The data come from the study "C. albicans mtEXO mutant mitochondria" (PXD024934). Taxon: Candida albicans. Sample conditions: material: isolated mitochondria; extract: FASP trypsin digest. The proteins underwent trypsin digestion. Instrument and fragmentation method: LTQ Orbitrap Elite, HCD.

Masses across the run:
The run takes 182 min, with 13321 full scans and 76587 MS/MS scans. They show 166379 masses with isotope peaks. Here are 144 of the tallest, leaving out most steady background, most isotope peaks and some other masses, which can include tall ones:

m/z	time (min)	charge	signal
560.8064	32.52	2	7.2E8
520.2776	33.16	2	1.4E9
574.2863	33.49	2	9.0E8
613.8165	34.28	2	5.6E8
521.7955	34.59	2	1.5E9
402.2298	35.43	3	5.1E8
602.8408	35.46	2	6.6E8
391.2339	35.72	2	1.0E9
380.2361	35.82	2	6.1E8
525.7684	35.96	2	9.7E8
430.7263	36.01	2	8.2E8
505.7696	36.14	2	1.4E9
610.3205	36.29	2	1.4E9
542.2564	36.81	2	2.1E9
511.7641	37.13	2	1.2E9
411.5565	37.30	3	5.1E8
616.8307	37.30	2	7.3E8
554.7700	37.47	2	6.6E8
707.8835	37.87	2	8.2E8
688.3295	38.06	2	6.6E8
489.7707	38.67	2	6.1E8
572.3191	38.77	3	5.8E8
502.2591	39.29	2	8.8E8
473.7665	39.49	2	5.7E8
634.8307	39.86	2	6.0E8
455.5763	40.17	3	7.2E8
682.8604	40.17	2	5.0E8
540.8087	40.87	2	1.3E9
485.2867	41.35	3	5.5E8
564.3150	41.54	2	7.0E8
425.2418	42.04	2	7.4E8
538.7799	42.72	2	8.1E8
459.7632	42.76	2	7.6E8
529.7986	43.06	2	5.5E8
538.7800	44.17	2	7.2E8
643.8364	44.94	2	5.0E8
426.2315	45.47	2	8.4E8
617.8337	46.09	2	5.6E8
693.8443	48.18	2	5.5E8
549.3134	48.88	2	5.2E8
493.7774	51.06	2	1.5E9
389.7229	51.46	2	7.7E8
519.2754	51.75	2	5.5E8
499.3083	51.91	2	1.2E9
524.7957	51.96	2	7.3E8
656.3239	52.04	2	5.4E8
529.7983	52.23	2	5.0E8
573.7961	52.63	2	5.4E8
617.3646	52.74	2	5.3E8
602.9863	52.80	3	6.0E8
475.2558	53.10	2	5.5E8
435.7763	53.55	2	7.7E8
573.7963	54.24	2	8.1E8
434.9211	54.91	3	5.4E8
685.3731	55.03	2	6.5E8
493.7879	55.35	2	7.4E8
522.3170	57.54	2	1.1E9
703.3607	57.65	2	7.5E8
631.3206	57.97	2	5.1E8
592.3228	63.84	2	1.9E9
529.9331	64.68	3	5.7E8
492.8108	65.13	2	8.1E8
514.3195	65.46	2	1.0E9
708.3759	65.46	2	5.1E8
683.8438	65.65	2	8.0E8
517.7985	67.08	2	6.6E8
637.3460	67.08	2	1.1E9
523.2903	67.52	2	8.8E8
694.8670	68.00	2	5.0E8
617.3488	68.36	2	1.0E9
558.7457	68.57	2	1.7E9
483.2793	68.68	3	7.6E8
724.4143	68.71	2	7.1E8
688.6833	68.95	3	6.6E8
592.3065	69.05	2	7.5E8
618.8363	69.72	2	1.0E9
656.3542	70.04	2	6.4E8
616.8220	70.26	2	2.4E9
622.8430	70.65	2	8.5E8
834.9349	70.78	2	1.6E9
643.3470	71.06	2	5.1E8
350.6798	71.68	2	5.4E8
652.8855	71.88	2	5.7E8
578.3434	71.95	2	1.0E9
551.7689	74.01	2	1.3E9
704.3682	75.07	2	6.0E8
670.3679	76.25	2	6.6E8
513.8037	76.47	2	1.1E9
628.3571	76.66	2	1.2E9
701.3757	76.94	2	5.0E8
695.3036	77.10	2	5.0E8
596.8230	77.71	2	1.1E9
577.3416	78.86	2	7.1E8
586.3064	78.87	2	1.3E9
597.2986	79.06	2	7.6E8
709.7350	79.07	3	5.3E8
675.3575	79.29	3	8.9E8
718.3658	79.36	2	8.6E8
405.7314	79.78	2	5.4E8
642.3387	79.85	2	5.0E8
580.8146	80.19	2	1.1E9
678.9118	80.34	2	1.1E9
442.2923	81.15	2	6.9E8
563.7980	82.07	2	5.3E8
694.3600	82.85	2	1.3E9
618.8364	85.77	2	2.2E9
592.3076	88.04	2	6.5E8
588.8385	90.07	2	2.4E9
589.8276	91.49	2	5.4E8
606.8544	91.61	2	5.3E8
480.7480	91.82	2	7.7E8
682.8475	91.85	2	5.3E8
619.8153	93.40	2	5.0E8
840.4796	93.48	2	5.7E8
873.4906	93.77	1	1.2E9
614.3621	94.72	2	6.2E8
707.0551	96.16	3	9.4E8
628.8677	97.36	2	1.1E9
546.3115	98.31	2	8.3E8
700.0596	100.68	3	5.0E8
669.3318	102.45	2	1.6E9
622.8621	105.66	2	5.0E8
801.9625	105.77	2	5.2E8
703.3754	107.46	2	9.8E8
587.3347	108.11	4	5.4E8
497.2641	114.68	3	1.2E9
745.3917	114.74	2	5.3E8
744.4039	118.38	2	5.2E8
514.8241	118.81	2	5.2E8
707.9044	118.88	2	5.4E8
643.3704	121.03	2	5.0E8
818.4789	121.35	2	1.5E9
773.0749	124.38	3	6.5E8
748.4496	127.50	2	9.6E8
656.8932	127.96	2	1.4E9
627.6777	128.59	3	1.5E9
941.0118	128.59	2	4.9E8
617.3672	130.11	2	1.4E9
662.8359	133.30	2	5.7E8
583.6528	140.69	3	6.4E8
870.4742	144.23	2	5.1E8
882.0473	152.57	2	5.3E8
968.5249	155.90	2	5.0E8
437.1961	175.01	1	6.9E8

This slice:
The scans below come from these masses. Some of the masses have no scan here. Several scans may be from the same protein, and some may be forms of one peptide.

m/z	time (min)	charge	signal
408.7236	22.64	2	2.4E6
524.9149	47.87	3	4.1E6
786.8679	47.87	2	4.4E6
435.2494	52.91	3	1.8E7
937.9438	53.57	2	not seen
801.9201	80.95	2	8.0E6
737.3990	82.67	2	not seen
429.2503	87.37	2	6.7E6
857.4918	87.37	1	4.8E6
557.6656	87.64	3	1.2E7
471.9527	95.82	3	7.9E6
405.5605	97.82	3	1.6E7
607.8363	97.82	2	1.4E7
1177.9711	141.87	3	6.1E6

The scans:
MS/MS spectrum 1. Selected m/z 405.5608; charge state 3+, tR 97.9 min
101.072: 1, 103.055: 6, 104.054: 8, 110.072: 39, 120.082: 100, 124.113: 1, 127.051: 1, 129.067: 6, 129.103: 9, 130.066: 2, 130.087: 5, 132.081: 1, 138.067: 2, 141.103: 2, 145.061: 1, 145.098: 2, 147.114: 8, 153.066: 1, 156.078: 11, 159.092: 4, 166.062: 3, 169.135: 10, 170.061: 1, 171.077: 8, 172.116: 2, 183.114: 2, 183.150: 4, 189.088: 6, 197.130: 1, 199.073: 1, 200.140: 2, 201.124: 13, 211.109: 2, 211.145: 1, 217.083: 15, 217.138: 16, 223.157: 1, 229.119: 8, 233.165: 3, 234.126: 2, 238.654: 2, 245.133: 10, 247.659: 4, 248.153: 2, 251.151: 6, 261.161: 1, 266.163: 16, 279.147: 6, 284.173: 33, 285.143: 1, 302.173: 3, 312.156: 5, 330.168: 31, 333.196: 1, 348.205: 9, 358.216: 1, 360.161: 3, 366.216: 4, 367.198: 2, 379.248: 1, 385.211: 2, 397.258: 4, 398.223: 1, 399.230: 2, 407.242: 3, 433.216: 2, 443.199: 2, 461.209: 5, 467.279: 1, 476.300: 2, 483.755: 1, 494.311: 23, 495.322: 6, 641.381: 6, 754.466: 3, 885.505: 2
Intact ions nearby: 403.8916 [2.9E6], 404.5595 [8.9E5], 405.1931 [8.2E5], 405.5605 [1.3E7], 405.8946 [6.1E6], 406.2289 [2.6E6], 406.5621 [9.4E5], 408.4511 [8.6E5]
Top candidate: TDLMLFPIHK - confident, 99%
Source protein: oxaloacetate tautomerase (CAALFM_C114320CA, A0A1D8PFV6)
Explained peaks:
immonium M	104.054
immonium H	110.072
immonium F	120.082
y1-H2O	129.103
y1-NH3	130.087
y1	147.114
internal-PI-CO	183.150
a2	189.088
b2-H2O	199.073
internal-DL-CO	201.124
internal-PI	211.145
b2	217.083
internal-LM-CO	217.138
internal-IH-CO	223.157
internal-DL	229.119
internal-LF-CO	233.165
internal-LM	245.133
y4^2+	247.659
internal-IH	251.151
internal-LF	261.161
y2-H2O	266.163
y2	284.173
a3	302.173
b3-H2O	312.156
b3	330.168
internal-PIH	348.205
internal-LML	358.216
internal-DLM	360.161
y3-H2O	379.248
y3	397.258
a4	433.216
b4-H2O	443.199
b4	461.209
y4-H2O	476.300
y4	494.311
y5	641.381
y6	754.466
y7	885.505

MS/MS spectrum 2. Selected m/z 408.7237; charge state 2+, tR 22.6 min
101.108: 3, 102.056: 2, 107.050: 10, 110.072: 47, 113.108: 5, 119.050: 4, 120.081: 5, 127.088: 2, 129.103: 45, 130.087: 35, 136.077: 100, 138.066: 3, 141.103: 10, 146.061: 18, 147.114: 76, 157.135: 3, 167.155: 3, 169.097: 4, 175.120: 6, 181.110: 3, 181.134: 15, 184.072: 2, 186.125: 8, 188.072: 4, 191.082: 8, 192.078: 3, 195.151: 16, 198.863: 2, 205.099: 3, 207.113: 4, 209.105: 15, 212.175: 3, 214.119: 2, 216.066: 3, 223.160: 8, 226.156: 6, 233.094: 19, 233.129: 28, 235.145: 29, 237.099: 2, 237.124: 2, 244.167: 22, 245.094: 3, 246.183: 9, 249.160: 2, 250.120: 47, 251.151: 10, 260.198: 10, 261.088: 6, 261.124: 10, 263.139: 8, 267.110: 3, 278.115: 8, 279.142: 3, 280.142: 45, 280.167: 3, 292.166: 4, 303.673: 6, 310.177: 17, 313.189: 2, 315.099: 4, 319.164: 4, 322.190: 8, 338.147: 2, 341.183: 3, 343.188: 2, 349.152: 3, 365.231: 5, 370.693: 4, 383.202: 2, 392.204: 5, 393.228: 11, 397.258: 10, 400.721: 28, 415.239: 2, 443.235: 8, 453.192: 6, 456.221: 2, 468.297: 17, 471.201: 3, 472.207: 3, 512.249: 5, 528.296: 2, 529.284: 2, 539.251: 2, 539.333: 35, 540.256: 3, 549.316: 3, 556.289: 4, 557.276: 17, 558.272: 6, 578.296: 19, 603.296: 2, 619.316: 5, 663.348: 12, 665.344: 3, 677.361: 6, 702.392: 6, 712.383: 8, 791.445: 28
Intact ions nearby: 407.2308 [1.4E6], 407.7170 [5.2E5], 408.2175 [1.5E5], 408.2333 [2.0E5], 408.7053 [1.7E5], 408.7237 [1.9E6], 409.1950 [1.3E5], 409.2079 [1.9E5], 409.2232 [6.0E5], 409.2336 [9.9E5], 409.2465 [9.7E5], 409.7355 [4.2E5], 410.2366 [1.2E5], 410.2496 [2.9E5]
Top candidate: NYAAHIK - confident, 99%
Source protein: oxaloacetate tautomerase (CAALFM_C114320CA, A0A1D8PFV6)
Explained peaks:
immonium K	101.108
immonium H	110.072
y1-H2O	129.103
y1-NH3	130.087
immonium Y	136.077
y1	147.114
a2	250.120
y2	260.198
b2-NH3	261.088
b2	278.115
internal-AAH	280.142
internal-AHI	322.190
y6-NH3^2+	343.188
b3	349.152
internal-AAHI	393.228
y3	397.258
y4	468.297
y5	539.333
y6	702.392

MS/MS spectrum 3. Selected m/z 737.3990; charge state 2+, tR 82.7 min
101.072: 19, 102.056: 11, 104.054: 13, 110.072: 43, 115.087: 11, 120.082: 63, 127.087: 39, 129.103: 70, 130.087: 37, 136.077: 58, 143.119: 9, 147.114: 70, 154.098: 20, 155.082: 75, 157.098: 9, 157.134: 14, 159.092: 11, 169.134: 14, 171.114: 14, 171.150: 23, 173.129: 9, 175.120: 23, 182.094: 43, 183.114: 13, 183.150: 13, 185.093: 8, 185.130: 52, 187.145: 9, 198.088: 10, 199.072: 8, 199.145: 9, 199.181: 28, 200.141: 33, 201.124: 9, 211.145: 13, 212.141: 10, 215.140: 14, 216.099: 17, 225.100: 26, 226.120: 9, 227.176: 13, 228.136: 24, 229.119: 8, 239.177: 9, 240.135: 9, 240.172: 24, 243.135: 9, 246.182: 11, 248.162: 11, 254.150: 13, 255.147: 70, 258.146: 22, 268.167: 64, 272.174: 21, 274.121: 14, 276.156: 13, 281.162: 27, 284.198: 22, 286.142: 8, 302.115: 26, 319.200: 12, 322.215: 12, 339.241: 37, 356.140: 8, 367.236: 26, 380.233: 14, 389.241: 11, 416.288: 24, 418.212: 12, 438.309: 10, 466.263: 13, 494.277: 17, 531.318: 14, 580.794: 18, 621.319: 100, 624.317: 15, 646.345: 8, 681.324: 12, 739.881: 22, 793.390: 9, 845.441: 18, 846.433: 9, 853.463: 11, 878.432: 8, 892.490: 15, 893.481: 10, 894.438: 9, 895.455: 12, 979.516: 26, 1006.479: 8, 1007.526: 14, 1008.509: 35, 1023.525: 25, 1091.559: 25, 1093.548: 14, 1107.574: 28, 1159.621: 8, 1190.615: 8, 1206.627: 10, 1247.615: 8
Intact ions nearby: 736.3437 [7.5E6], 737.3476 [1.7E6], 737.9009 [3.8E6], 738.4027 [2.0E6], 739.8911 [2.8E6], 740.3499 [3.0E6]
Top candidate: ILSHMSAIMTLEK - confident, 99%
Source protein: oxaloacetate tautomerase (CAALFM_C114320CA, A0A1D8PFV6)
Explained peaks:
immonium E	102.056
immonium M	104.054
immonium H	110.072
y1-H2O	129.103
y1-NH3	130.087
y1	147.114
a2	199.181
b2	227.176
y2-H2O	258.146
y2	276.156
internal-SHM	356.140
y3	389.241
y10^2+	580.794
y11^2+	624.317
b8	853.463
y8	892.490
y9	1023.525
y11	1247.615

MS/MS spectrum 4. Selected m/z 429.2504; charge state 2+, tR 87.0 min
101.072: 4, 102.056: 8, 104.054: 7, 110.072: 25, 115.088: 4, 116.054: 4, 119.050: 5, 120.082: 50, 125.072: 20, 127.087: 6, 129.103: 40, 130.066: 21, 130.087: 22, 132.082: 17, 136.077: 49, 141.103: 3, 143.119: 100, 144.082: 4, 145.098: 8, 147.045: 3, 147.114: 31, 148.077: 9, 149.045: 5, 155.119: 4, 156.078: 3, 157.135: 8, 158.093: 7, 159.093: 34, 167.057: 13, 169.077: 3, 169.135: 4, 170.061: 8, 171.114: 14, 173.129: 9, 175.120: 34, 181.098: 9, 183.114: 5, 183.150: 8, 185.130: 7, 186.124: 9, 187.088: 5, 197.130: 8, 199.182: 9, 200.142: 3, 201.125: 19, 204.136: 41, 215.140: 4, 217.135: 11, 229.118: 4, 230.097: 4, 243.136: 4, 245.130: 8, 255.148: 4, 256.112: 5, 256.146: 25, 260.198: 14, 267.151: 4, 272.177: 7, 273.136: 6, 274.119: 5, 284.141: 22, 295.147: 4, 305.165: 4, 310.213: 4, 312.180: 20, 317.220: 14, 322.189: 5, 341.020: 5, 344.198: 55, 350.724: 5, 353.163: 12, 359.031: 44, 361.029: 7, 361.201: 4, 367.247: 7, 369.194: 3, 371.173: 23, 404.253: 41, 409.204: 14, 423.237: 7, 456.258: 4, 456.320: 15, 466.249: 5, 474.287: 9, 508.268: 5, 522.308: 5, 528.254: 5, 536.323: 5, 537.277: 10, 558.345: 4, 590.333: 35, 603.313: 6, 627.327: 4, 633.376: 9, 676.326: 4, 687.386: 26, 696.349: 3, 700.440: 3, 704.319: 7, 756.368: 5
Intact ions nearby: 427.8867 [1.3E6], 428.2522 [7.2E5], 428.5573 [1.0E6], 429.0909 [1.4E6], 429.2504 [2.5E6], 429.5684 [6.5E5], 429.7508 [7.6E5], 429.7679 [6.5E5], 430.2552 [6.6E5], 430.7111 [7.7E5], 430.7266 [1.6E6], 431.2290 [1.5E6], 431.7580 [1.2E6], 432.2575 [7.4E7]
Top candidate: GLPWSIGK - fairly confident, 95%
Source protein: oxaloacetate tautomerase (CAALFM_C114320CA, A0A1D8PFV6)
Explained peaks:
y1-H2O	129.103
y1-NH3	130.087
a2	143.119
y1	147.114
immonium W	159.093
b2	171.114
y2-H2O	186.124
y2	204.136
y3	317.220
y6^2+	344.198
internal-PWS-H2O	353.163
internal-PWS	371.173
y4	404.253
y5	590.333
y6	687.386

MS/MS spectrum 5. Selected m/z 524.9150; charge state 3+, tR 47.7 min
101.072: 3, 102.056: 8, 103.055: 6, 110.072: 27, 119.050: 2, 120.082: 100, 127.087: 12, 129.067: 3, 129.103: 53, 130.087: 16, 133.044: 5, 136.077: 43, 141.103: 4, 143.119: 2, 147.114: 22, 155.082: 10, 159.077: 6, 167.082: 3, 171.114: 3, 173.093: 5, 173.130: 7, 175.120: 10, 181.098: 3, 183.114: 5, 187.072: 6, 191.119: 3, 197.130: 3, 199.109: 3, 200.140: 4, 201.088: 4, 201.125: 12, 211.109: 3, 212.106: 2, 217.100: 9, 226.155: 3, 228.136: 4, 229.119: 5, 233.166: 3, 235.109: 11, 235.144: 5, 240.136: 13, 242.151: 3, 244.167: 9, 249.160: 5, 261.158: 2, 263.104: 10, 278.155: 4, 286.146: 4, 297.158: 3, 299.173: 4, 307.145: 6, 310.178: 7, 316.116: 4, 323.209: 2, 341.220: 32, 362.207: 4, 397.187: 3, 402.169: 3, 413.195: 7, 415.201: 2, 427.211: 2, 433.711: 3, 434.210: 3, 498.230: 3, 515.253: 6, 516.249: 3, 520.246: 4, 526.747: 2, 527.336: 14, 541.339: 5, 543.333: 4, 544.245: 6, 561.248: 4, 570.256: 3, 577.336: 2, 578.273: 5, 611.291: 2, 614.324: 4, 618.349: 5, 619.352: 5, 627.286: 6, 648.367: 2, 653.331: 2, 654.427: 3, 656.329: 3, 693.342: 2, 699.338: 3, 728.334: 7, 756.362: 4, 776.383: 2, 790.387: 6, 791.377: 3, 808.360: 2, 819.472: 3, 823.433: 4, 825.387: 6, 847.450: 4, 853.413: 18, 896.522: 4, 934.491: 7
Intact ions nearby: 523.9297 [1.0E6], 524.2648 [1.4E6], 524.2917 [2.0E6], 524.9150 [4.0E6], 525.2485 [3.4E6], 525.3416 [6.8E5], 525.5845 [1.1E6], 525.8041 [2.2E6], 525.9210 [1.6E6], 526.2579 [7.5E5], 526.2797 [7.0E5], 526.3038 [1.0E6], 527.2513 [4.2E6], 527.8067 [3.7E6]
Top candidate: FDAEEKPGPYEYK - confident, 99%
Source protein: oxaloacetate tautomerase (CAALFM_C114320CA, A0A1D8PFV6)
Explained peaks:
immonium E	102.056
immonium F	120.082
y1-H2O	129.103
y1-NH3	130.087
immonium Y	136.077
y1	147.114
y3-H2O^2+	211.109
a2	235.109
b2	263.104
y2	310.178
internal-DAE	316.116
internal-PGPY	415.201
y7^2+	427.211
internal-PGPYE	544.245
y10-H2O^2+	611.291
y5	699.338
y6	756.362
y7	853.413
Apparently also in the isolation window: GPNQISLPPK, 2+, precursor 525.80. Ions: b2 155.082, y2 244.167, y3 341.220, b4 397.187, y5 541.339, y6 654.427, y8 896.522

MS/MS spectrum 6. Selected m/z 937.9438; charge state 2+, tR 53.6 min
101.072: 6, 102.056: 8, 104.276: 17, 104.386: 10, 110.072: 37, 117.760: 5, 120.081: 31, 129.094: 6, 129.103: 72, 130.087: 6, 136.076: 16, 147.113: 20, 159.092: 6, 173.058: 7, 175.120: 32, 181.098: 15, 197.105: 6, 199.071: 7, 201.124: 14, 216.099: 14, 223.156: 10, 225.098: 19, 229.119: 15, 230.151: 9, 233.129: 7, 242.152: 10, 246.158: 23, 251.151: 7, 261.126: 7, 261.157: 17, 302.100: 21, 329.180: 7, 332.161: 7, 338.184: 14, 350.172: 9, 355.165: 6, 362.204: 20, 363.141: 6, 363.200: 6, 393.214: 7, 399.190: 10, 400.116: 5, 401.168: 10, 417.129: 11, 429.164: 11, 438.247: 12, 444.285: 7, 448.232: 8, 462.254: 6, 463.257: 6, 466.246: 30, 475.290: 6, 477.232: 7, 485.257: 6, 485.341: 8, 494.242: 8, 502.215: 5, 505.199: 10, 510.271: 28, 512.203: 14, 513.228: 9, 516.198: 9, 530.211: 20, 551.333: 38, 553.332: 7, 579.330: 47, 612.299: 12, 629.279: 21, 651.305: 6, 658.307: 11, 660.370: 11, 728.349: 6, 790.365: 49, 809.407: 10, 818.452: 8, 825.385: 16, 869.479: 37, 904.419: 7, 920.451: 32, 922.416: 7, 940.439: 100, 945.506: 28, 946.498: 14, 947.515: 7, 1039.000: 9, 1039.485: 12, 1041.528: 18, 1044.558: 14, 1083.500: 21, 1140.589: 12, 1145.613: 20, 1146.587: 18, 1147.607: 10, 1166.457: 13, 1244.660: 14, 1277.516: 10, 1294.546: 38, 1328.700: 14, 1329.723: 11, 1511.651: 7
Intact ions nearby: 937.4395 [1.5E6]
Top candidate: LQSHLPEYDPSEDTKN at M+2 - confident, 99%
Source protein: Tafazzin family protein (TAZ1, A0A1D8PIG7)
Explained peaks:
immonium Q	101.072
immonium E	102.056
immonium H	110.072
immonium Y	136.076
b2	242.152
y2	261.157
b3	329.180
internal-SHL	338.184
y3	362.204
internal-DPSE	429.164
a4	438.247
b4-H2O	448.232
b4	466.246
y4	477.232
internal-PEYD	505.199
internal-PSEDT	530.211
a5	551.333
b5	579.330
internal-PSEDTK	658.307
y7	790.365
b9	1083.500
y11-NH3	1277.516
y11	1294.546
b13	1511.651

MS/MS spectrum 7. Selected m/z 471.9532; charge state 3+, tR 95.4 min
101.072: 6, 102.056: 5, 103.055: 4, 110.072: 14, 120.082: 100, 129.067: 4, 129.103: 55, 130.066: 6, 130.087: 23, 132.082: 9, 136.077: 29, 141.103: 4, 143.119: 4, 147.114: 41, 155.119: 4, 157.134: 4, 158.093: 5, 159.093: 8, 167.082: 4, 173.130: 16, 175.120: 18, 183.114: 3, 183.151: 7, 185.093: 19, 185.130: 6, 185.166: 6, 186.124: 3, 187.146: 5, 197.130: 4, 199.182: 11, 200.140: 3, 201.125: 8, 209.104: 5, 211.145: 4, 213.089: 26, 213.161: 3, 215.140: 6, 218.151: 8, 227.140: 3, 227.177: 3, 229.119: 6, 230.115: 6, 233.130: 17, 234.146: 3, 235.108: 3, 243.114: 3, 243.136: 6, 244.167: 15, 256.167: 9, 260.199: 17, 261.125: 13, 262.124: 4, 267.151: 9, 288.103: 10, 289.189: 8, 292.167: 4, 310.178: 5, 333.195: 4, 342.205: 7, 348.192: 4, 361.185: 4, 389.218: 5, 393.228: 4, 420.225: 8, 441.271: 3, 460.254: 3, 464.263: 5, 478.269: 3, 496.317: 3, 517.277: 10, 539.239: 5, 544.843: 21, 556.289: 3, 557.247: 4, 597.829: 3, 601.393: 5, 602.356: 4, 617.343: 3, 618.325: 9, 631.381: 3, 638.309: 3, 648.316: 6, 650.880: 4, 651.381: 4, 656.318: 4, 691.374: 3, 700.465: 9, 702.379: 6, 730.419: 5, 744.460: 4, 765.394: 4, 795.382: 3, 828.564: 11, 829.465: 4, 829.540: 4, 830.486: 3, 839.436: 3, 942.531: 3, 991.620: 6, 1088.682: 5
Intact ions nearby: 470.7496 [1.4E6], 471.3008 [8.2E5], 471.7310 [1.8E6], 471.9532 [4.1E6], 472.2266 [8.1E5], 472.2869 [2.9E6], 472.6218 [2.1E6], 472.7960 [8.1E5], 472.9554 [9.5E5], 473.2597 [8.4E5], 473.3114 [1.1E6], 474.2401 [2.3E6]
Top candidate: IPDPYKVELVLK - confident, 99%
Source protein: oxaloacetate tautomerase (CAALFM_C114320CA, A0A1D8PFV6)
Explained peaks:
immonium E	102.056
y1-H2O	129.103
y1-NH3	130.087
immonium Y	136.077
y1	147.114
a2	183.151
b2	211.145
y2	260.199
internal-VEL	342.205
internal-PYK	389.218
internal-VELV	441.271
y8^2+	496.317
y9^2+	544.843
y5	601.393
y10^2+	602.356
y11^2+	650.880
y11^2+ iso1	651.381
y6	700.465
internal-PYKVEL	730.419
y7	828.564
y8	991.620
y9	1088.682

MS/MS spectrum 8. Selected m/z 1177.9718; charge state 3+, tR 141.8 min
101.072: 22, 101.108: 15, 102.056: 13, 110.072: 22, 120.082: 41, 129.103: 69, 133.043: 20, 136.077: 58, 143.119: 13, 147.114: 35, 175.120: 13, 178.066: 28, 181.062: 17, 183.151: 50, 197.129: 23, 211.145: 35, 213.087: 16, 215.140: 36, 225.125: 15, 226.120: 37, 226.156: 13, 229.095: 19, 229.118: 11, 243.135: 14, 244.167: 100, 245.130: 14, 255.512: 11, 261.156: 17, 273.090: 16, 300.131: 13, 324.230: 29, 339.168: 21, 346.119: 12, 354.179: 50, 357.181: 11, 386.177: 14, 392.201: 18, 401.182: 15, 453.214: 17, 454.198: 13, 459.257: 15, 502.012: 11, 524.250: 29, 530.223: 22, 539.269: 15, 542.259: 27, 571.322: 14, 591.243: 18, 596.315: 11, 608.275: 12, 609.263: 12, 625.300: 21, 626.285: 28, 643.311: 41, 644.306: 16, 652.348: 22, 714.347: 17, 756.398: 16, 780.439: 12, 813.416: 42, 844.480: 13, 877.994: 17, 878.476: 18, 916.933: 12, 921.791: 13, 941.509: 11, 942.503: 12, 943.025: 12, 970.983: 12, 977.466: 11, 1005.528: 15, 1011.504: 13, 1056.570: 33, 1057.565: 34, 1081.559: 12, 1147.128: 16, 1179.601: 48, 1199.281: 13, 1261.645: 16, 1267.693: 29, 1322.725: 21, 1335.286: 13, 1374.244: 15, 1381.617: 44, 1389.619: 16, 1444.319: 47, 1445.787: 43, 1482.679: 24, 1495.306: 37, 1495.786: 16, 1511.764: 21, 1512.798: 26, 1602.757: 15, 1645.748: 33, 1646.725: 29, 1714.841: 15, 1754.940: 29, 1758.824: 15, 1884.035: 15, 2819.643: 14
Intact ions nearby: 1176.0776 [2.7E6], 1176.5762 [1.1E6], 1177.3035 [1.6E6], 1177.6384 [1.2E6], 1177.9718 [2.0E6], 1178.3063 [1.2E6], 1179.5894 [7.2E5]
Top candidate: ELNNATPQQPFFFLKPSSSVLKPDSGPFLVPK at M+2 - fairly confident, 85%
Source protein: oxaloacetate tautomerase (CAALFM_C114320CA, A0A1D8PFV6)
Explained peaks:
immonium Q	101.072
immonium K	101.108
a1	102.056
immonium F	120.082
y1-H2O	129.103
y1	147.114
a2	215.140
b2-H2O	225.125
y2-H2O	226.156
b2	243.135
y2	244.167
internal-NNA	300.131
b3-H2O	339.168
internal-PQQ	354.179
b3	357.181
internal-PFF	392.201
internal-NNAT	401.182
b4-H2O	453.214
b4-NH3	454.198
b5-H2O	524.250
internal-PFFF	539.269
b5	542.259
b6-H2O	625.300
b6-NH3	626.285
b6	643.311
internal-PFFFL	652.348
y8	844.480
y17^2+	877.994
y9-H2O	941.509
y9-NH3	942.503
y10	1056.570
y10 iso1	1057.565
y23^2+	1267.693
y24-H2O^2+	1322.725
y26^2+	1444.319
y17	1754.940

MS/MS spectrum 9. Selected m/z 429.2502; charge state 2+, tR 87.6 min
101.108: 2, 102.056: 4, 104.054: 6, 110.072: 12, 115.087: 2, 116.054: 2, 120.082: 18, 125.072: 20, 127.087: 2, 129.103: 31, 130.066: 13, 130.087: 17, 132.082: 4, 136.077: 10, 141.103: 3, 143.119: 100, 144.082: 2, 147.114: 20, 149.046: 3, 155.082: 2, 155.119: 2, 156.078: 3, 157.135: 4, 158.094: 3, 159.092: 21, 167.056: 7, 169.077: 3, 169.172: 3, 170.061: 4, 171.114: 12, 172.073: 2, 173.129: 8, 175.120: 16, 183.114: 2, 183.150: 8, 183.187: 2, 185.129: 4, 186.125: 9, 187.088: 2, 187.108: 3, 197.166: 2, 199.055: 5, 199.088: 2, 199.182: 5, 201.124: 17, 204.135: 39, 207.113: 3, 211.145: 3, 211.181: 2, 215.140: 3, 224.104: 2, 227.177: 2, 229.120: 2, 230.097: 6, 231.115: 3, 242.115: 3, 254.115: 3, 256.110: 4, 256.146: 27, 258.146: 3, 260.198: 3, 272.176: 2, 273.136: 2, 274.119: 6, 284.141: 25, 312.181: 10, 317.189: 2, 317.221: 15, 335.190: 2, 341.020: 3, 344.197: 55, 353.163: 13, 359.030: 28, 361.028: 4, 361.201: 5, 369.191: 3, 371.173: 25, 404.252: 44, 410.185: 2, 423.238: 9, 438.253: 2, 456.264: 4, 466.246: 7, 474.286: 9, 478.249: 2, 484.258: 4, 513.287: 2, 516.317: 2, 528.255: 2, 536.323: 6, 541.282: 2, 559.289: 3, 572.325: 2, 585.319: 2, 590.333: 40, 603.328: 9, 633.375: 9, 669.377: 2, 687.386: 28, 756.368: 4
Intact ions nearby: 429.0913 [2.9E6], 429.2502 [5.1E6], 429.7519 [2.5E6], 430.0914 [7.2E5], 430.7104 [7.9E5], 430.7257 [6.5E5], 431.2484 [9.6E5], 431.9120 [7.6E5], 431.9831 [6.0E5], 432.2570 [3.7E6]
Same precursor as scan 4. Recurring here: that scan's b2, y1, y2, y3, y4, y5, y6 and y6^2+.
Top candidate: GLPWSIGK - fairly confident, 95%
Source protein: oxaloacetate tautomerase (CAALFM_C114320CA, A0A1D8PFV6)
Explained peaks:
immonium K	101.108
y1-H2O	129.103
y1-NH3	130.087
a2	143.119
y1	147.114
immonium W	159.092
b2	171.114
internal-SI-CO	173.129
internal-SI-H2O	183.114
internal-LP-CO	183.150
y2-H2O	186.125
y2-NH3	187.108
internal-SI	201.124
y2	204.135
internal-LP	211.145
internal-WS-H2O	256.110
internal-PW-CO	256.146
internal-SIG	258.146
internal-WS	274.119
internal-PW	284.141
y3	317.221
y6-H2O^2+	335.190
y6^2+	344.197
internal-PWS-H2O	353.163
internal-PWS	371.173
y4	404.252
internal-LPWS	484.258
a5	513.287
b5	541.282
y5-H2O	572.325
y5	590.333
y6-H2O	669.377
y6	687.386

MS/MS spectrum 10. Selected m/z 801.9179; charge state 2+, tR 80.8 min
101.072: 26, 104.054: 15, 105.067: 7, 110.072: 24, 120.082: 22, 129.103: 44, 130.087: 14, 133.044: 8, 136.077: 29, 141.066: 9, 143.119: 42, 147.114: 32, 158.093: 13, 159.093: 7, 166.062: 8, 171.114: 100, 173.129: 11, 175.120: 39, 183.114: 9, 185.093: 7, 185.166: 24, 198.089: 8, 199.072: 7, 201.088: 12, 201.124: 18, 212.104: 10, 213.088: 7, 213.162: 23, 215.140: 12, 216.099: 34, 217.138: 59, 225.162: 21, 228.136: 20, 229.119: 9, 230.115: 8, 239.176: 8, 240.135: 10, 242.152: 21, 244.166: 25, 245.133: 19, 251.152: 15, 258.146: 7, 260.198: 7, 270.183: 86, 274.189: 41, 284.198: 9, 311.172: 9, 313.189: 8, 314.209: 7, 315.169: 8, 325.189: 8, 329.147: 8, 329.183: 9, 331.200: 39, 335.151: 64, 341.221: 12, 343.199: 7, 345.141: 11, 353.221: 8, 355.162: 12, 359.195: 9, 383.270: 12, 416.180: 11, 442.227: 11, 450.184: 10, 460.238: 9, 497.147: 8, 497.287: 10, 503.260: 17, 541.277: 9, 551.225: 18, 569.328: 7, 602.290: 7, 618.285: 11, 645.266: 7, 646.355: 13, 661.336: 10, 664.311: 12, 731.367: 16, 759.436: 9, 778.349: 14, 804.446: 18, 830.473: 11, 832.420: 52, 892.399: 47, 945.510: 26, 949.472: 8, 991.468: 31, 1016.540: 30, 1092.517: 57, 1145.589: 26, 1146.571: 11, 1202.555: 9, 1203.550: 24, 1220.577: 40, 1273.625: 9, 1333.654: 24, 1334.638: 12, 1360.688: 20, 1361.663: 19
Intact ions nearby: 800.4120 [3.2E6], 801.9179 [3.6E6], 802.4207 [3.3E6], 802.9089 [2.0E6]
Top candidate: AVVLQTVNNITDC[+57.0215]R - confident, 99%
Source protein: Tafazzin family protein (TAZ1, A0A1D8PIG7)
Explained peaks:
immonium Q	101.072
immonium C(cam)	133.044
a2	143.119
y1-NH3	158.093
b2	171.114
y1	175.120
b3	270.183
internal-QTV-H2O	311.172
internal-TVN	315.169
internal-LQT-H2O	325.189
internal-QTV	329.183
y2	335.151
internal-VLQ	341.221
internal-LQT	343.199
b4	383.270
y3	450.184
y4	551.225
y5	664.311
y6	778.349
y7	892.399
y8	991.468
y9	1092.517
y10-H2O	1202.555
y10-NH3	1203.550
y10	1220.577
y11	1333.654
Apparently also in the isolation window: MISQEAITLDNDVR, 2+, precursor 802.90. Ions: b2 245.133, y2 274.189, y4 503.260, y5 618.285, y6 731.367, y7 832.420, y8 945.510, y9 1016.540, y10 1145.589

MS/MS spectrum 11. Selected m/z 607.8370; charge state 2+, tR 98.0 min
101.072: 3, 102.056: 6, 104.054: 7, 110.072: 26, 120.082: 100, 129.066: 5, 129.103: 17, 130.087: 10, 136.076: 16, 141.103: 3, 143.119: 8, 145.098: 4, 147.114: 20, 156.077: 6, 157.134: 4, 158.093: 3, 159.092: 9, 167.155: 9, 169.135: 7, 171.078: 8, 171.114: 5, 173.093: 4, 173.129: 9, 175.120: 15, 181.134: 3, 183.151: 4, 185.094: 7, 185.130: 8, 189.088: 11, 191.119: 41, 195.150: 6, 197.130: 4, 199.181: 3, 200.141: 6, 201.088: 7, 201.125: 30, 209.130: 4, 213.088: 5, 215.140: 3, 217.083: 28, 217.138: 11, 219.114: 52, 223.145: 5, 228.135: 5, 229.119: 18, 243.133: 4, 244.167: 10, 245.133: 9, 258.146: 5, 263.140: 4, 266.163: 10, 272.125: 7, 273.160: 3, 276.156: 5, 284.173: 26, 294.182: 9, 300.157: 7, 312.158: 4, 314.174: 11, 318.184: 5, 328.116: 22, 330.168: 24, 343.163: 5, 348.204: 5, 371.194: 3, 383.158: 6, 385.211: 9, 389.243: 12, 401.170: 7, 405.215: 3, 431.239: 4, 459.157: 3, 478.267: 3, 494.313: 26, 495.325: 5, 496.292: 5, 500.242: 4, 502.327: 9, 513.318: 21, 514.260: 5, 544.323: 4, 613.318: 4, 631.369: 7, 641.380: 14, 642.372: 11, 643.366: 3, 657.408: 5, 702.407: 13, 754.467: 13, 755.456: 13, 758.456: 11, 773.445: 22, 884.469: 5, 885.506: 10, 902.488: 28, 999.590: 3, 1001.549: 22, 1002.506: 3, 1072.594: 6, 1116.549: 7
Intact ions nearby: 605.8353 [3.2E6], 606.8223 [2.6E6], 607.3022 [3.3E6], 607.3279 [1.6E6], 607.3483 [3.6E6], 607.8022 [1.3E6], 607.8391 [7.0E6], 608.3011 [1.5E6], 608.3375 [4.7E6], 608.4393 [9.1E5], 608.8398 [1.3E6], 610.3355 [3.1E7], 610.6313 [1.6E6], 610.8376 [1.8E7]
The same neutral mass as scan 1, in a different charge state and at about the same time. Recurring here: that scan's b2, b3, y1, y2, y4, y5, y6 and y7.
Top candidate: TDLMLFPIHK - confident, 99%
Source protein: oxaloacetate tautomerase (CAALFM_C114320CA, A0A1D8PFV6)
Explained peaks:
immonium M	104.054
immonium H	110.072
immonium F	120.082
y1-H2O	129.103
y1-NH3	130.087
y1	147.114
a2	189.088
b2	217.083
y2-H2O	266.163
y2	284.173
b3-H2O	312.158
b3	330.168
internal-PIH	348.204
y4	494.313
y5	641.380
y6	754.467
y7	885.506

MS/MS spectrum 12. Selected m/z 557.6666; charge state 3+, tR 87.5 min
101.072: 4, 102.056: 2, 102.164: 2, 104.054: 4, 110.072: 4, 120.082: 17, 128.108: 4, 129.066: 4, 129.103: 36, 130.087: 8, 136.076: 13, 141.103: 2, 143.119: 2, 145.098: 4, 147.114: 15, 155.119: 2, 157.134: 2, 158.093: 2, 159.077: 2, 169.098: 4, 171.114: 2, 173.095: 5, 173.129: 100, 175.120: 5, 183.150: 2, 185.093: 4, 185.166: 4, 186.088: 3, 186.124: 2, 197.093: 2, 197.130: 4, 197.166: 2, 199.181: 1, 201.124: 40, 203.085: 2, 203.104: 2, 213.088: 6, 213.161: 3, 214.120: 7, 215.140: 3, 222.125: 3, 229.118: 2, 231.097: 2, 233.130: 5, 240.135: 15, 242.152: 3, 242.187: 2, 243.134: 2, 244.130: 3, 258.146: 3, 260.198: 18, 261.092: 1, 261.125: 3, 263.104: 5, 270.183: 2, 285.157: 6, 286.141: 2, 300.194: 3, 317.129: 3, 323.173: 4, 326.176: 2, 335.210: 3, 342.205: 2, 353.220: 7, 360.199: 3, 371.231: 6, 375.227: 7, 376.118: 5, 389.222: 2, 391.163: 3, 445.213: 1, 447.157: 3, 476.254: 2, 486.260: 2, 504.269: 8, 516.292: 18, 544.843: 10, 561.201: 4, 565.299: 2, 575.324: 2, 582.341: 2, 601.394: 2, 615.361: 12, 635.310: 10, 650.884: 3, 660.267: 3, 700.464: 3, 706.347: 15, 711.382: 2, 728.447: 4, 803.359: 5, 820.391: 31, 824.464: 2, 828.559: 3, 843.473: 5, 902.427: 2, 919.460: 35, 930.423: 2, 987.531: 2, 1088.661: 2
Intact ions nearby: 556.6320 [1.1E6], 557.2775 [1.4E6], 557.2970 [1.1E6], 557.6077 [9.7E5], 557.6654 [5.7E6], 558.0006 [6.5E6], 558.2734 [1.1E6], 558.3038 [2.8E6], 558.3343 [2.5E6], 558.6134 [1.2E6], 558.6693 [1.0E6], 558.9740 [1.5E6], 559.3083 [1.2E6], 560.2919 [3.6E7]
Relative to scan 7, this peptide measures about 257.14 Da heavier. Shared peaks include that scan's y1, y2, y5, y6, y7, y9^2+ and y11^2+.
Top candidate: EKIPDPYKVELVLK - confident, 99%
Source protein: oxaloacetate tautomerase (CAALFM_C114320CA, A0A1D8PFV6)
Explained peaks:
a1	102.056
y1-H2O	129.103
y1-NH3	130.087
immonium Y	136.076
y1	147.114
b2-H2O	240.135
y2-H2O	242.187
b2	258.146
y2	260.198
b3-H2O	353.220
b3	371.231
y9^2+	544.843
b5-H2O	565.299
y5	601.394
y11^2+	650.884
y6	700.464
y7	828.559

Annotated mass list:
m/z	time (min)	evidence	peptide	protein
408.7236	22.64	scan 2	NYAAHIK	oxaloacetate tautomerase (A0A1D8PFV6)
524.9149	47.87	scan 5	FDAEEKPGPYEYK	oxaloacetate tautomerase (A0A1D8PFV6)
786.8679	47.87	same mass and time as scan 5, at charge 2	FDAEEKPGPYEYK	oxaloacetate tautomerase (A0A1D8PFV6)
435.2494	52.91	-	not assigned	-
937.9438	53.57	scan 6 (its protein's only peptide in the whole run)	LQSHLPEYDPSEDTKN at M+2	TAZ1 (rests on one peptide)
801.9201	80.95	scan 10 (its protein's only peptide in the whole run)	AVVLQTVNNITDC[+57.0215]R	TAZ1 (rests on one peptide)
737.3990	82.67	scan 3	ILSHMSAIMTLEK	oxaloacetate tautomerase (A0A1D8PFV6)
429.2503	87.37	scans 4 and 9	GLPWSIGK	oxaloacetate tautomerase (A0A1D8PFV6)
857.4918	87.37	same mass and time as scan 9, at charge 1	GLPWSIGK	oxaloacetate tautomerase (A0A1D8PFV6)
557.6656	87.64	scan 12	EKIPDPYKVELVLK	oxaloacetate tautomerase (A0A1D8PFV6)
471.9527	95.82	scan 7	IPDPYKVELVLK	oxaloacetate tautomerase (A0A1D8PFV6)
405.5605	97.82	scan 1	TDLMLFPIHK	oxaloacetate tautomerase (A0A1D8PFV6)
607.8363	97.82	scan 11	TDLMLFPIHK	oxaloacetate tautomerase (A0A1D8PFV6)
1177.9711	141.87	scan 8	ELNNATPQQPFFFLKPSSSVLKPDSGPFLVPK at M+2	oxaloacetate tautomerase (A0A1D8PFV6)

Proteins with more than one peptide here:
- Scans 1, 2, 3, 4, 5, 7, 8, 9, 11 and 12: 8 peptides of oxaloacetate tautomerase (CAALFM_C114320CA, A0A1D8PFV6). These scans cover residues 18-56, 112-119, 134-147, 158-180 and 217-229 of its 231 residues.
- Scans 6 and 10: 2 peptides of Tafazzin family protein (TAZ1, A0A1D8PIG7). These scans cover residues 168-181 and 395-410 of its 410 residues.